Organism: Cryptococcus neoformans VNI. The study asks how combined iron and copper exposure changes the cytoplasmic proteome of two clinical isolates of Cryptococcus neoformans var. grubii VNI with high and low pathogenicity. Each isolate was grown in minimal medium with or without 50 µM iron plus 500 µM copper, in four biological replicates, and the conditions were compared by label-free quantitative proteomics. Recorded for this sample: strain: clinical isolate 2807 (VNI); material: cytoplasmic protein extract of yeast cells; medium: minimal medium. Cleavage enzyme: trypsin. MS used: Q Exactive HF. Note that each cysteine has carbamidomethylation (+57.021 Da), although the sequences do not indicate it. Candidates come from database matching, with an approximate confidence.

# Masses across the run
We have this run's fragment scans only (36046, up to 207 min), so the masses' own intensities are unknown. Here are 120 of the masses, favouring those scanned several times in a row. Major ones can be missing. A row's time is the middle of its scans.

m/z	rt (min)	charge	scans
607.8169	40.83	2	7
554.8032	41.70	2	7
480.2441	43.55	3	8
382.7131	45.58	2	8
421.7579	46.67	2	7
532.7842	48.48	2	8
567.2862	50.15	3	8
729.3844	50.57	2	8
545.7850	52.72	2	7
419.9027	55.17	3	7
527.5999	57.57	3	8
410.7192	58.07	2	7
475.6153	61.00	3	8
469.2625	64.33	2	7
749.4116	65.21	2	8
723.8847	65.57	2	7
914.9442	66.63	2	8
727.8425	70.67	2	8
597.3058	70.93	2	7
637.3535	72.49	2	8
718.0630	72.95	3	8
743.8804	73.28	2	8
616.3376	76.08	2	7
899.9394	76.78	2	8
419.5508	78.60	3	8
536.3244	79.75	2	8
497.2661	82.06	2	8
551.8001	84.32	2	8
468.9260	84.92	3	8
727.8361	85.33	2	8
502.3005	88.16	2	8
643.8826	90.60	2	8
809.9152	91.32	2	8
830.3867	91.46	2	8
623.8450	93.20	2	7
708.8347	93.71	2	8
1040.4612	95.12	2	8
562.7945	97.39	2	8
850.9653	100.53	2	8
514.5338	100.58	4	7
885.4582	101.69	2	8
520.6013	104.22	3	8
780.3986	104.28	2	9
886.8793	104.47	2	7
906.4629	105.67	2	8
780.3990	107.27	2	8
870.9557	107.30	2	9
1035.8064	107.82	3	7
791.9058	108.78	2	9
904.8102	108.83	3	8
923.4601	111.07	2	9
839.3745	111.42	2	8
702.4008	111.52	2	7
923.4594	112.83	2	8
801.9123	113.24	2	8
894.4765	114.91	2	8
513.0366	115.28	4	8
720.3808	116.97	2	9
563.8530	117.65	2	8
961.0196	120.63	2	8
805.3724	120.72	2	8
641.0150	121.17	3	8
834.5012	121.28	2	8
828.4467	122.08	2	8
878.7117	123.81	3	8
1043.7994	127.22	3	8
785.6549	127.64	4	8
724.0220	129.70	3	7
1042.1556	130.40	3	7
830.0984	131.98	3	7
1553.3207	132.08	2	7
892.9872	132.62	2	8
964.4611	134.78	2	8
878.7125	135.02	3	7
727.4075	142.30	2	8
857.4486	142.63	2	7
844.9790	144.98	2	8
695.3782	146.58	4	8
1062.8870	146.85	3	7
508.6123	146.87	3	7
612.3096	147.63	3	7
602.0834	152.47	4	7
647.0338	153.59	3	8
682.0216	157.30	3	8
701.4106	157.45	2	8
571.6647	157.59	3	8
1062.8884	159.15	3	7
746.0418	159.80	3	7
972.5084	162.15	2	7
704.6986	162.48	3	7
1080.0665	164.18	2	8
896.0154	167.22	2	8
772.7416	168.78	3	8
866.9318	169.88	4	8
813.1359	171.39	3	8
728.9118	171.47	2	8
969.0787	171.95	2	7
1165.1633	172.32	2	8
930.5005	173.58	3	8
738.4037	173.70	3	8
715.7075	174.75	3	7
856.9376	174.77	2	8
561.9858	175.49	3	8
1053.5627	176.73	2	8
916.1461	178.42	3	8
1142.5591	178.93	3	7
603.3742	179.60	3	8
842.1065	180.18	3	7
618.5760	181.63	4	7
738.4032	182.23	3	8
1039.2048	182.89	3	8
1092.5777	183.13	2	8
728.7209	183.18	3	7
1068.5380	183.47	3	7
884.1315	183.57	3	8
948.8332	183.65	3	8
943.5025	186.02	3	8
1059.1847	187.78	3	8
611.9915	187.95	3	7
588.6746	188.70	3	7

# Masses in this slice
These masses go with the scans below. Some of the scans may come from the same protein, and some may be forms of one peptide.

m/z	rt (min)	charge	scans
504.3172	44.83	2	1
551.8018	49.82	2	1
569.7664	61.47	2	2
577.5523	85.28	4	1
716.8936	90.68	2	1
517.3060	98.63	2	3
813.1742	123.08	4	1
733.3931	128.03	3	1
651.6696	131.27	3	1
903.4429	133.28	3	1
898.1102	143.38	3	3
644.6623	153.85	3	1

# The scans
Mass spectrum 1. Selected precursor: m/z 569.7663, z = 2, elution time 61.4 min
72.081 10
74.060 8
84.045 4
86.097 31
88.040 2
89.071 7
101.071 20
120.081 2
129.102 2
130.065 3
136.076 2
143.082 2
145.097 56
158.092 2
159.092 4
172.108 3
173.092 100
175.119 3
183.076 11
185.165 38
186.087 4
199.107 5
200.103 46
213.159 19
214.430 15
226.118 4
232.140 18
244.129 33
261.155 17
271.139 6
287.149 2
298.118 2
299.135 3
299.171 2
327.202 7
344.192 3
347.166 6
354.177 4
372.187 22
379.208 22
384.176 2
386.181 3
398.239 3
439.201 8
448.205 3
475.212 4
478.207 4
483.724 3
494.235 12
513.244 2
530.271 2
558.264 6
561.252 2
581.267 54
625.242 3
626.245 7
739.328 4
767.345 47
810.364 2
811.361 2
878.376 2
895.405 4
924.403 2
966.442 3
Annotation: 175.119 = y1 | 232.140 = y2 | 379.208 = y3 | 494.235 = y4 | 581.267 = y5 | 767.345 = y6 | 384.176 = y6++ | 895.405 = y7 | 448.205 = y7++ | 966.442 = y8 | 483.724 = y8++ | 173.092 = b2 | 244.129 = b3 | 372.187 = b4 | 558.264 = b5 | 158.092 = y1-NH3 | 878.376 = y7-NH3 | 439.201 = y7-H2O++ | 475.212 = y8-NH3++ | 226.118 = b3-H2O | 354.177 = b4-H2O | 74.060 = a1 | 145.097 = a2 | 344.192 = a4 | 530.271 = a5 | 561.252 = parent-NH3++ | 143.082 = int. AA | 172.108 = int. AQ-CO | 200.103 = int. AQ | 271.139 = int. AAQ | 386.181 = int. AQW | 84.045 = Imm-Q-NH3 | 88.040 = Imm-D | 101.071 = Imm-Q | 120.081 = Imm-F | 159.092 = Imm-W
Peptide candidates:
1. TAAQWSDFGR	0.99
From: 4-aminobutyrate transaminase (CNAG_02852, J9VQ60)

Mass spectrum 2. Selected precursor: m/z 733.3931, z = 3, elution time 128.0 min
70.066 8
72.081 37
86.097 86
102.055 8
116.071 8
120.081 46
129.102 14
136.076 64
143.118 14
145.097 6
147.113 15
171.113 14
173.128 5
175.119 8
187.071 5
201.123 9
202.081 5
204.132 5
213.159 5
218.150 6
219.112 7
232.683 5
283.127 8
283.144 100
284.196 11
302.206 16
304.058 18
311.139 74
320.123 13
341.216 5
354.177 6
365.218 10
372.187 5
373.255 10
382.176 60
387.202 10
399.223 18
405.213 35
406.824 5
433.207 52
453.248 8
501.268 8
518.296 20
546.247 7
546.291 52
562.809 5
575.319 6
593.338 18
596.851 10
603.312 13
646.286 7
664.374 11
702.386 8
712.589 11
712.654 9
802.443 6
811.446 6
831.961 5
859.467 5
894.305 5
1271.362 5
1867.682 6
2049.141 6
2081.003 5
Annotation: 147.113 = y1 | 218.150 = y2 | 365.218 = y3 | 702.386 = y12++ | 802.443 = y14++ | 859.467 = y15++ | 311.139 = b2 | 382.176 = b3 | 129.102 = y1-H2O | 201.123 = y2-NH3 | 283.144 = a2 | 354.177 = a3 | 143.118 = int. AV-CO | 171.113 = int. AV | 202.081 = int. NS | 213.159 = int. VL | 219.112 = int. FA | 372.187 = int. AVNS | 70.066 = Imm-P | 72.081 = Imm-V | 86.097 = Imm-L/I | 120.081 = Imm-F | 136.076 = Imm-Y
Peptide candidates:
1. YFAVNSIPDFRPDVLVFAK	0.90
From: 4-aminobutyrate transaminase (CNAG_02852, J9VQ60)

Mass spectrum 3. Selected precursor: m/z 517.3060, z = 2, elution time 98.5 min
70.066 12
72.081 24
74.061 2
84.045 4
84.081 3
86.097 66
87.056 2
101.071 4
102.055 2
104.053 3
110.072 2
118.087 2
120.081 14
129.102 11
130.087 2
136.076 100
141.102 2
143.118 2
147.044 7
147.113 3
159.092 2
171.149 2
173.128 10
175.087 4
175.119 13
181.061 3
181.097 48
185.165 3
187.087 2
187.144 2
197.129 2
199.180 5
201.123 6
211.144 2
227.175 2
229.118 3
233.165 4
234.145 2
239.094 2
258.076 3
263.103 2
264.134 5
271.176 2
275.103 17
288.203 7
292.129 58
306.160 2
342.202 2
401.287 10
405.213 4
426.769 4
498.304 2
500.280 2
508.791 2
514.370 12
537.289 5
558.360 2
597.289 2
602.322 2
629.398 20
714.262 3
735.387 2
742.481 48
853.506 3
Annotation: 175.119 = y1 | 288.203 = y2 | 401.287 = y3 | 514.370 = y4 | 629.398 = y5 | 742.481 = y6 | 292.129 = b2 | 405.213 = b3 | 271.176 = y2-NH3 | 853.506 = y7-NH3 | 426.769 = y7-H2O++ | 275.103 = b2-NH3 | 264.134 = a2 | 508.791 = parent-NH3++ | 199.180 = int. LL-CO | 201.123 = int. LD-CO | 227.175 = int. LL | 229.118 = int. LD | 342.202 = int. LDL | 84.045 = Imm-Q-NH3 | 86.097 = Imm-L/I | 101.071 = Imm-Q | 136.076 = Imm-Y
Peptide candidates:
1. YQLDLLLR	0.99
From: 4-aminobutyrate transaminase (CNAG_02852, J9VQ60)

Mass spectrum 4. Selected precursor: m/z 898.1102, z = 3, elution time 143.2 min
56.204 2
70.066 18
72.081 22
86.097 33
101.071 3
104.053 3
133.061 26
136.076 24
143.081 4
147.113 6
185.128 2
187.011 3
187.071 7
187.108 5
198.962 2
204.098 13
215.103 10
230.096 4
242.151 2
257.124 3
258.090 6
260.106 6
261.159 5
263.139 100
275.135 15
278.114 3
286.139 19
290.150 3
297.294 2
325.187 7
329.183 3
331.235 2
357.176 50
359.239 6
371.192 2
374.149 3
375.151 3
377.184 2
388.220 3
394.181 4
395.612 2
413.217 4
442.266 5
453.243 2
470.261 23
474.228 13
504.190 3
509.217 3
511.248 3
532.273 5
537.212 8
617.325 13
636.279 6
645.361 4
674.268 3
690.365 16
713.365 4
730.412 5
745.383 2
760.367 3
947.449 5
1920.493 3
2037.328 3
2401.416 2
Annotation: 147.113 = y1 | 690.365 = y6 | 947.449 = y8 | 474.228 = y8++ | 215.103 = b2 | 286.139 = b3 | 357.176 = b4 | 470.261 = b5 | 617.325 = b6 | 730.412 = b7 | 187.108 = a2 | 329.183 = a4 | 442.266 = a5 | 143.081 = int. AA | 185.128 = int. AI | 187.071 = int. GE | 230.096 = int. PC-CO | 242.151 = int. VAA | 258.090 = int. PC | 261.159 = int. IF | 263.139 = int. YV | 278.114 = int. GGY | 325.187 = int. PVQ | 377.184 = int. GGYV | 413.217 = int. PPAF | 511.248 = int. PVQGE | 70.066 = Imm-P | 72.081 = Imm-V | 86.097 = Imm-L/I | 101.071 = Imm-Q | 104.053 = Imm-M | 136.076 = Imm-Y
Peptide candidates:
1. DVAAIFIEPVQGEGGYVPCPPAFMK	0.90
From: 4-aminobutyrate transaminase (CNAG_02852, J9VQ60)

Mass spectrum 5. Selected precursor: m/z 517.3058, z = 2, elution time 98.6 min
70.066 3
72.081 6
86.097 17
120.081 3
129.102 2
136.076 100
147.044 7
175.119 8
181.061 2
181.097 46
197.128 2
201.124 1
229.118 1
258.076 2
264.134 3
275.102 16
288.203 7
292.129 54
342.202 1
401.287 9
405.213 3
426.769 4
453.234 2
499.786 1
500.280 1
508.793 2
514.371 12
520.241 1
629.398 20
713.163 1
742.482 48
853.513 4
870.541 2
The same precursor as scan 3 and at about the same time. Recurring here: scan 3's b2, b3, y1, y2, y3, y4, y5 and y6.
Annotation: 175.119 = y1 | 288.203 = y2 | 401.287 = y3 | 514.371 = y4 | 629.398 = y5 | 742.482 = y6 | 870.541 = y7 | 292.129 = b2 | 405.213 = b3 | 520.241 = b4 | 853.513 = y7-NH3 | 426.769 = y7-H2O++ | 275.102 = b2-NH3 | 264.134 = a2 | 508.793 = parent-NH3++ | 201.124 = int. LD-CO | 229.118 = int. LD | 342.202 = int. LDL | 86.097 = Imm-L/I | 136.076 = Imm-Y
Peptide candidates:
1. YQLDLLLR	0.99
From: 4-aminobutyrate transaminase (CNAG_02852, J9VQ60)

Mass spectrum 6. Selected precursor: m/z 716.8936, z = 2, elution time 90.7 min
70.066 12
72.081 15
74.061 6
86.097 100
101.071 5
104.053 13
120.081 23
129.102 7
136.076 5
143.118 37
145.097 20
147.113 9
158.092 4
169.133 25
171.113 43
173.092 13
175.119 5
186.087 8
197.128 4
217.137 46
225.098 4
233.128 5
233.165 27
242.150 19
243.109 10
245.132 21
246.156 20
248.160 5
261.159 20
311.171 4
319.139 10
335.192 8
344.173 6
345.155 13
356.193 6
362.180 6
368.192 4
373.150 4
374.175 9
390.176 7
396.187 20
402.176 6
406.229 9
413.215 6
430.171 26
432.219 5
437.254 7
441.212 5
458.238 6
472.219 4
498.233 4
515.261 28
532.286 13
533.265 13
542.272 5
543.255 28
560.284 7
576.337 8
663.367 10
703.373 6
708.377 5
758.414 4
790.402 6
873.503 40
Annotation: 147.113 = y1 | 248.160 = y2 | 335.192 = y3 | 406.229 = y4 | 576.337 = y6 | 663.367 = y7 | 873.503 = y9 | 437.254 = y9++ | 171.113 = b2 | 242.150 = b3 | 356.193 = b4 | 413.215 = b5 | 560.284 = b6 | 129.102 = y1-H2O | 396.187 = b5-NH3 | 542.272 = b6-H2O | 543.255 = b6-NH3 | 143.118 = a2 | 532.286 = a6 | 708.377 = parent-NH3++ | 158.092 = int. AN-CO | 186.087 = int. AN | 243.109 = int. ANG | 319.139 = int. NGF | 390.176 = int. ANGF | 70.066 = Imm-P | 74.061 = Imm-T | 86.097 = Imm-L/I | 120.081 = Imm-F
Peptide candidates:
1. GIANGFPLSGIASTK	0.99
From: 4-aminobutyrate transaminase (CNAG_02852, J9VQ60)

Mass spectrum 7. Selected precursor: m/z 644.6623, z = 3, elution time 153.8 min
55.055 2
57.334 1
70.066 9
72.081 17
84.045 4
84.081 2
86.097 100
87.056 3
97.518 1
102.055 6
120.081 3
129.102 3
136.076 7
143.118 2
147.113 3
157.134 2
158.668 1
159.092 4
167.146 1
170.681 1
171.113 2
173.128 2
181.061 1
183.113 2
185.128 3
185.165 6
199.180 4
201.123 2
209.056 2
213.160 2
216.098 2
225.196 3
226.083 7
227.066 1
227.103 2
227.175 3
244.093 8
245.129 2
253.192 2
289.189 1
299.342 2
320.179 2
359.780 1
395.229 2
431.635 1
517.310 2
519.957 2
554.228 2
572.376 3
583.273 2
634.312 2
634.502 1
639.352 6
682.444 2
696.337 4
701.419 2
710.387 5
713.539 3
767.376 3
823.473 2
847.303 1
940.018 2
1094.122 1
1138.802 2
Annotation: none made
Peptide candidates: unidentified

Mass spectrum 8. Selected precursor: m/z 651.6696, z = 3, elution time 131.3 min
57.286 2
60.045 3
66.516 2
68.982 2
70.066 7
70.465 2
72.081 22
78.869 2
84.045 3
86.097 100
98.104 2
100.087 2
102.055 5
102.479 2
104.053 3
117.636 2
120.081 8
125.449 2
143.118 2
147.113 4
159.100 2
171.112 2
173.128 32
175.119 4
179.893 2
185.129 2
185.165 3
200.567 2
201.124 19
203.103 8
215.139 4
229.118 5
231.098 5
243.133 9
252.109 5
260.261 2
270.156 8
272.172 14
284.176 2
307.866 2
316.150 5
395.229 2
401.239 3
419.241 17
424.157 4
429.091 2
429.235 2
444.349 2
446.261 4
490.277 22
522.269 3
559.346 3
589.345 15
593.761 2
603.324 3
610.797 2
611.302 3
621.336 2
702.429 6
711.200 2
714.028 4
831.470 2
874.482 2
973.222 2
Annotation: none made
Peptide candidates: unknown

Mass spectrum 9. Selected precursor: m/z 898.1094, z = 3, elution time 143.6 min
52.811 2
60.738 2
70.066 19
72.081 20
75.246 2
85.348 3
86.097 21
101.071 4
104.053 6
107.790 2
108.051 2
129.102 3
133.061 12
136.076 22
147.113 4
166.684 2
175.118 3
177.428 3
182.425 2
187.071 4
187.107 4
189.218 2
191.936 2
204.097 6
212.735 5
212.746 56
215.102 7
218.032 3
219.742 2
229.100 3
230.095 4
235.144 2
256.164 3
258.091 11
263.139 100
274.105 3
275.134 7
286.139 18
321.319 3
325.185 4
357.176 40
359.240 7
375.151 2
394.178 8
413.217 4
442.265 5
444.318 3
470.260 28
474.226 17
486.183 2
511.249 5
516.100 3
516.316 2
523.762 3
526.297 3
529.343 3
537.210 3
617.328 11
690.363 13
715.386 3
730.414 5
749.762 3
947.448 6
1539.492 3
Same precursor as scan 4 and at about the same time. Recurring here: scan 4's b4, b5, b6, b7, y1, y6, y8 and y8++.
Annotation: 147.113 = y1 | 690.363 = y6 | 947.448 = y8 | 474.226 = y8++ | 523.762 = y9++ | 215.102 = b2 | 286.139 = b3 | 357.176 = b4 | 470.260 = b5 | 617.328 = b6 | 730.414 = b7 | 129.102 = y1-H2O | 187.107 = a2 | 442.265 = a5 | 187.071 = int. GE | 230.095 = int. PC-CO | 235.144 = int. YV-CO | 256.164 = int. AAI | 258.091 = int. PC | 263.139 = int. YV | 325.185 = int. PVQ | 413.217 = int. PPAF | 511.249 = int. PVQGE | 70.066 = Imm-P | 72.081 = Imm-V | 86.097 = Imm-L/I | 101.071 = Imm-Q | 104.053 = Imm-M | 136.076 = Imm-Y
Peptide candidates:
1. DVAAIFIEPVQGEGGYVPCPPAFMK	0.90
From: 4-aminobutyrate transaminase (CNAG_02852, J9VQ60)

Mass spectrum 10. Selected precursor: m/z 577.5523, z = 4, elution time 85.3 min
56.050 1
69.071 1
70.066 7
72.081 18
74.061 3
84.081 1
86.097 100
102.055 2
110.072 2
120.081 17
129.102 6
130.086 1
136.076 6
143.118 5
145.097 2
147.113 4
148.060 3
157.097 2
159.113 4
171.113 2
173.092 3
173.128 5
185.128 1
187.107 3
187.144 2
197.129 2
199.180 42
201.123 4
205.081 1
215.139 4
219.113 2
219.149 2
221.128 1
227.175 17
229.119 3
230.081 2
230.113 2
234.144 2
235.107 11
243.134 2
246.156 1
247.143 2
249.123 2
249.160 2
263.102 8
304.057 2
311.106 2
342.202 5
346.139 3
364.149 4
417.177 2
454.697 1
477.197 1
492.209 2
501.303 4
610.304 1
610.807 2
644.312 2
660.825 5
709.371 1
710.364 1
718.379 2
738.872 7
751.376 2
Annotation: 147.113 = y1 | 74.061 = y1++ | 234.144 = y2 | 501.303 = y5 | 610.304 = y11++ | 660.825 = y12++ | 710.364 = y13++ | 738.872 = y14++ | 227.175 = b2 | 342.202 = b3 | 718.379 = b7 | 129.102 = y1-H2O | 130.086 = y1-NH3 | 199.180 = a2 | 143.118 = int. GI-CO | 145.097 = int. TA-CO | 157.097 = int. GV | 159.113 = int. VS-CO | 171.113 = int. GI | 173.092 = int. TA | 173.128 = int. VT-CO | 187.107 = int. VS | 201.123 = int. VT | 221.128 = int. FT-CO | 229.119 = int. LD | 230.113 = int. TAG | 235.107 = int. DF-CO | 249.123 = int. FT | 263.102 = int. DF | 346.139 = int. DFT-H2O | 364.149 = int. DFT | 70.066 = Imm-P | 72.081 = Imm-V | 84.081 = Imm-K-NH3 | 86.097 = Imm-L/I | 110.072 = Imm-H | 120.081 = Imm-F | 610.807 = y11++ isotope
Peptide candidates:
1. LLDFTAGIGVTNLGHCHPAVSK	0.90
From: 4-aminobutyrate transaminase (CNAG_02852, J9VQ60)

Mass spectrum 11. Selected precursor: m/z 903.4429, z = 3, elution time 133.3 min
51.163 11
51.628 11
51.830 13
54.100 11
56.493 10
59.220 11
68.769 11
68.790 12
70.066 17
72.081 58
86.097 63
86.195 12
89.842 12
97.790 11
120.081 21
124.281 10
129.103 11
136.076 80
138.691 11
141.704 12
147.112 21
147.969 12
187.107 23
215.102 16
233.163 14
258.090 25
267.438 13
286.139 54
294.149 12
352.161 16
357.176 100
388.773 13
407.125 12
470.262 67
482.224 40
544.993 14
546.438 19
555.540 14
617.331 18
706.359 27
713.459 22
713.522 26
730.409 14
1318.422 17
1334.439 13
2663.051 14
Against scan 4, the neutral mass is about 16.00 Da heavier. The peaks in common include that scan's b2, b3, b4, b5, b6, b7 and y1. Shifted by that mass, divided by the ion's charge: that scan's y6 to 706.359, y8++ to 482.224.
Annotation: 147.112 = y1 | 294.149 = y2 | 706.359 = y6 | 482.224 = y8++ | 215.102 = b2 | 286.139 = b3 | 357.176 = b4 | 470.262 = b5 | 617.331 = b6 | 730.409 = b7 | 129.103 = y1-H2O | 187.107 = a2 | 258.090 = int. PC | 70.066 = Imm-P | 72.081 = Imm-V | 86.097 = Imm-L/I | 120.081 = Imm-F | 136.076 = Imm-Y
Peptide candidates:
1. DVAAIFIEPVQGEGGYVPCPPAFM[Oxidation]K	0.90
From: 4-aminobutyrate transaminase (CNAG_02852, J9VQ60)

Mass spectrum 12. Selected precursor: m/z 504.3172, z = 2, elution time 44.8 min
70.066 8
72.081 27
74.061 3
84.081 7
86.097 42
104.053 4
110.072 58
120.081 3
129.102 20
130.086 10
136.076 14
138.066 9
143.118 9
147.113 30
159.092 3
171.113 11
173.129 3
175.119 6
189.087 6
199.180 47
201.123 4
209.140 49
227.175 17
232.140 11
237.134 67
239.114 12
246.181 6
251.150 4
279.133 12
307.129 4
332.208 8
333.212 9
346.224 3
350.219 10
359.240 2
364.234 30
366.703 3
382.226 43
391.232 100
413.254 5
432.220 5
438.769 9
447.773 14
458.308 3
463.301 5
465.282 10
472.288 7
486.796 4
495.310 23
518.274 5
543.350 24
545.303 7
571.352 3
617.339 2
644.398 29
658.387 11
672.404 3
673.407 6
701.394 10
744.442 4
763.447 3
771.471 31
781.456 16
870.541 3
Annotation: 147.113 = y1 | 543.350 = y5 | 644.398 = y6 | 447.773 = y8++ | 251.150 = b2 | 364.234 = b3 | 465.282 = b4 | 129.102 = y1-H2O | 130.086 = y1-NH3 | 438.769 = y8-H2O++ | 346.224 = b3-H2O | 495.310 = parent-H2O++ | 70.066 = Imm-P | 72.081 = Imm-V | 74.061 = Imm-T | 84.081 = Imm-K-NH3 | 86.097 = Imm-L/I | 110.072 = Imm-H
Peptide candidates:
1. LHITVSPLK	0.95
From: Uncharacterized protein (CNAG_06164, J9VYB1)
Probably co-isolated: HVILLAEGR (2+, m/z 504.30): 175.119 = y1 | 232.140 = y2 | 237.134 = b2 | 350.219 = b3 | 432.220 = y4 | 463.301 = b4 | 545.303 = y5 | 658.387 = y6 | 771.471 = y7 | 870.541 = y8

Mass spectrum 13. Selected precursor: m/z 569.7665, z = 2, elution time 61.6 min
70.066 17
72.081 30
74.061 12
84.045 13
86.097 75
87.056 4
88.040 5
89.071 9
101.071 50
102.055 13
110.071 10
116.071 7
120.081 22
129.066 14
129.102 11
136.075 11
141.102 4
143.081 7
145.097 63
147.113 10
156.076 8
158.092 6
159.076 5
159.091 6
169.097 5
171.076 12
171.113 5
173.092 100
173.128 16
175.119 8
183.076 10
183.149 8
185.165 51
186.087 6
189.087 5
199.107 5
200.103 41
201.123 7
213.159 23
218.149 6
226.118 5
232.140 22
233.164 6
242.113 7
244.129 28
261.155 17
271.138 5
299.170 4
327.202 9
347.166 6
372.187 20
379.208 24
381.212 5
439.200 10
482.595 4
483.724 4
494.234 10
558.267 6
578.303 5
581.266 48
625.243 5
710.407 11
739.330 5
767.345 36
Same precursor as scan 1 and at about the same time. The peaks in common include scan 1's b5, y1, y2, y3, y4, y5, y6 and y8++.
Annotation: 175.119 = y1 | 232.140 = y2 | 379.208 = y3 | 494.234 = y4 | 581.266 = y5 | 767.345 = y6 | 483.724 = y8++ | 173.092 = b2 | 244.129 = b3 | 372.187 = b4 | 558.267 = b5 | 158.092 = y1-NH3 | 439.200 = y7-H2O++ | 226.118 = b3-H2O | 74.061 = a1 | 145.097 = a2 | 143.081 = int. AA | 200.103 = int. AQ | 271.138 = int. AAQ | 84.045 = Imm-Q-NH3 | 88.040 = Imm-D | 101.071 = Imm-Q | 120.081 = Imm-F | 159.091 = Imm-W
Peptide candidates:
1. TAAQWSDFGR	0.99
From: 4-aminobutyrate transaminase (CNAG_02852, J9VQ60)

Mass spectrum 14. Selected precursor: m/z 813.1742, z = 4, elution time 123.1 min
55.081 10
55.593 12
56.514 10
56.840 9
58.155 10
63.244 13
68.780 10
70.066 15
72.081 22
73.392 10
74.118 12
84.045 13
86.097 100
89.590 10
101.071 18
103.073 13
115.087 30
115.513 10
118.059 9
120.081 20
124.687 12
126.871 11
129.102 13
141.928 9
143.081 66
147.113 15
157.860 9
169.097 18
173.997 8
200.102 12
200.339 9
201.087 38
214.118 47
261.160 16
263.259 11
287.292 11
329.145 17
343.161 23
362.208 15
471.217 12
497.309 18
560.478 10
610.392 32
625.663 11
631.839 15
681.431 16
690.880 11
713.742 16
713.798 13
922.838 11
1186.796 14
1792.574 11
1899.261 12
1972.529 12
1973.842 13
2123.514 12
Annotation: 147.113 = y1 | 143.081 = b2 | 214.118 = b3 | 343.161 = b4 | 471.217 = b5 | 129.102 = y1-H2O | 115.087 = a2 | 329.145 = int. AEQ | 70.066 = Imm-P | 72.081 = Imm-V | 84.045 = Imm-E-H2O | 86.097 = Imm-L/I | 101.071 = Imm-Q | 120.081 = Imm-F
Peptide candidates:
1. AAAEQINNLVHLQCSIAFHQPYLELIEK	0.60
2. none of these	0.40
From: 4-aminobutyrate transaminase (CNAG_02852, J9VQ60), if the peptide is right

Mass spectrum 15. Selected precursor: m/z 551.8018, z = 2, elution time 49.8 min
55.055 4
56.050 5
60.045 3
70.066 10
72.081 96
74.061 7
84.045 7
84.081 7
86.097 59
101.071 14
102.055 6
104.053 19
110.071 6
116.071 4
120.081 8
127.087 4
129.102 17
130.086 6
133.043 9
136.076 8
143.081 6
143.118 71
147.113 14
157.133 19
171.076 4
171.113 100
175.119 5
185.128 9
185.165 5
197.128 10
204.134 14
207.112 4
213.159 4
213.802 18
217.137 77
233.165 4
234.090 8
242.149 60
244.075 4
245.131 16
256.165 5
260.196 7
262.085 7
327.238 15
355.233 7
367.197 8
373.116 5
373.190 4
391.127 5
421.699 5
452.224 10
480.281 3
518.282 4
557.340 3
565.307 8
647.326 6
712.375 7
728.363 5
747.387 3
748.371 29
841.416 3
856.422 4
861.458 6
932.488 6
Annotation: none made
Peptide candidates: no peptide assigned
A peptide near this m/z would explain some peaks: MIQTM[Oxidation]LYGK (2+, m/z 550.78): 147.113 = y1 | 204.134 = y2 | 245.131 = b2 | 367.197 = y3 | 373.190 = b3 | 480.281 = y4 | 728.363 = y6 | 856.422 = y7

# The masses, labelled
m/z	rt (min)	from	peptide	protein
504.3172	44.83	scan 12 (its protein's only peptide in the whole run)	LHITVSPLK	Uncharacterized protein (J9VYB1) (rests on one peptide)
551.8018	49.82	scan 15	unknown	-
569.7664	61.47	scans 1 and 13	TAAQWSDFGR	4-aminobutyrate transaminase (J9VQ60)
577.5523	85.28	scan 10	LLDFTAGIGVTNLGHCHPAVSK	4-aminobutyrate transaminase (J9VQ60)
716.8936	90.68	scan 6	GIANGFPLSGIASTK	4-aminobutyrate transaminase (J9VQ60)
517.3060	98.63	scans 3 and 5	YQLDLLLR	4-aminobutyrate transaminase (J9VQ60)
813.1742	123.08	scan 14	AAAEQINNLVHLQCSIAFHQPYLELIEK (uncertain)	4-aminobutyrate transaminase (J9VQ60), if the peptide is right
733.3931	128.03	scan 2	YFAVNSIPDFRPDVLVFAK	4-aminobutyrate transaminase (J9VQ60)
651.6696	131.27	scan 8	unknown	-
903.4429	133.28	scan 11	DVAAIFIEPVQGEGGYVPCPPAFM[Oxidation]K	4-aminobutyrate transaminase (J9VQ60)
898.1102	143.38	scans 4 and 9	DVAAIFIEPVQGEGGYVPCPPAFMK	4-aminobutyrate transaminase (J9VQ60)
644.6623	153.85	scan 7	unknown	-

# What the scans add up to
- Scans 1, 2, 3, 4, 5, 6, 9, 10, 11 and 13: 6 peptides of 4-aminobutyrate transaminase (CNAG_02852, J9VQ60). These scans cover residues 33-42, 73-94, 224-231, 238-262 and 290-323 of its 479 residues. Scan 14 may belong here too.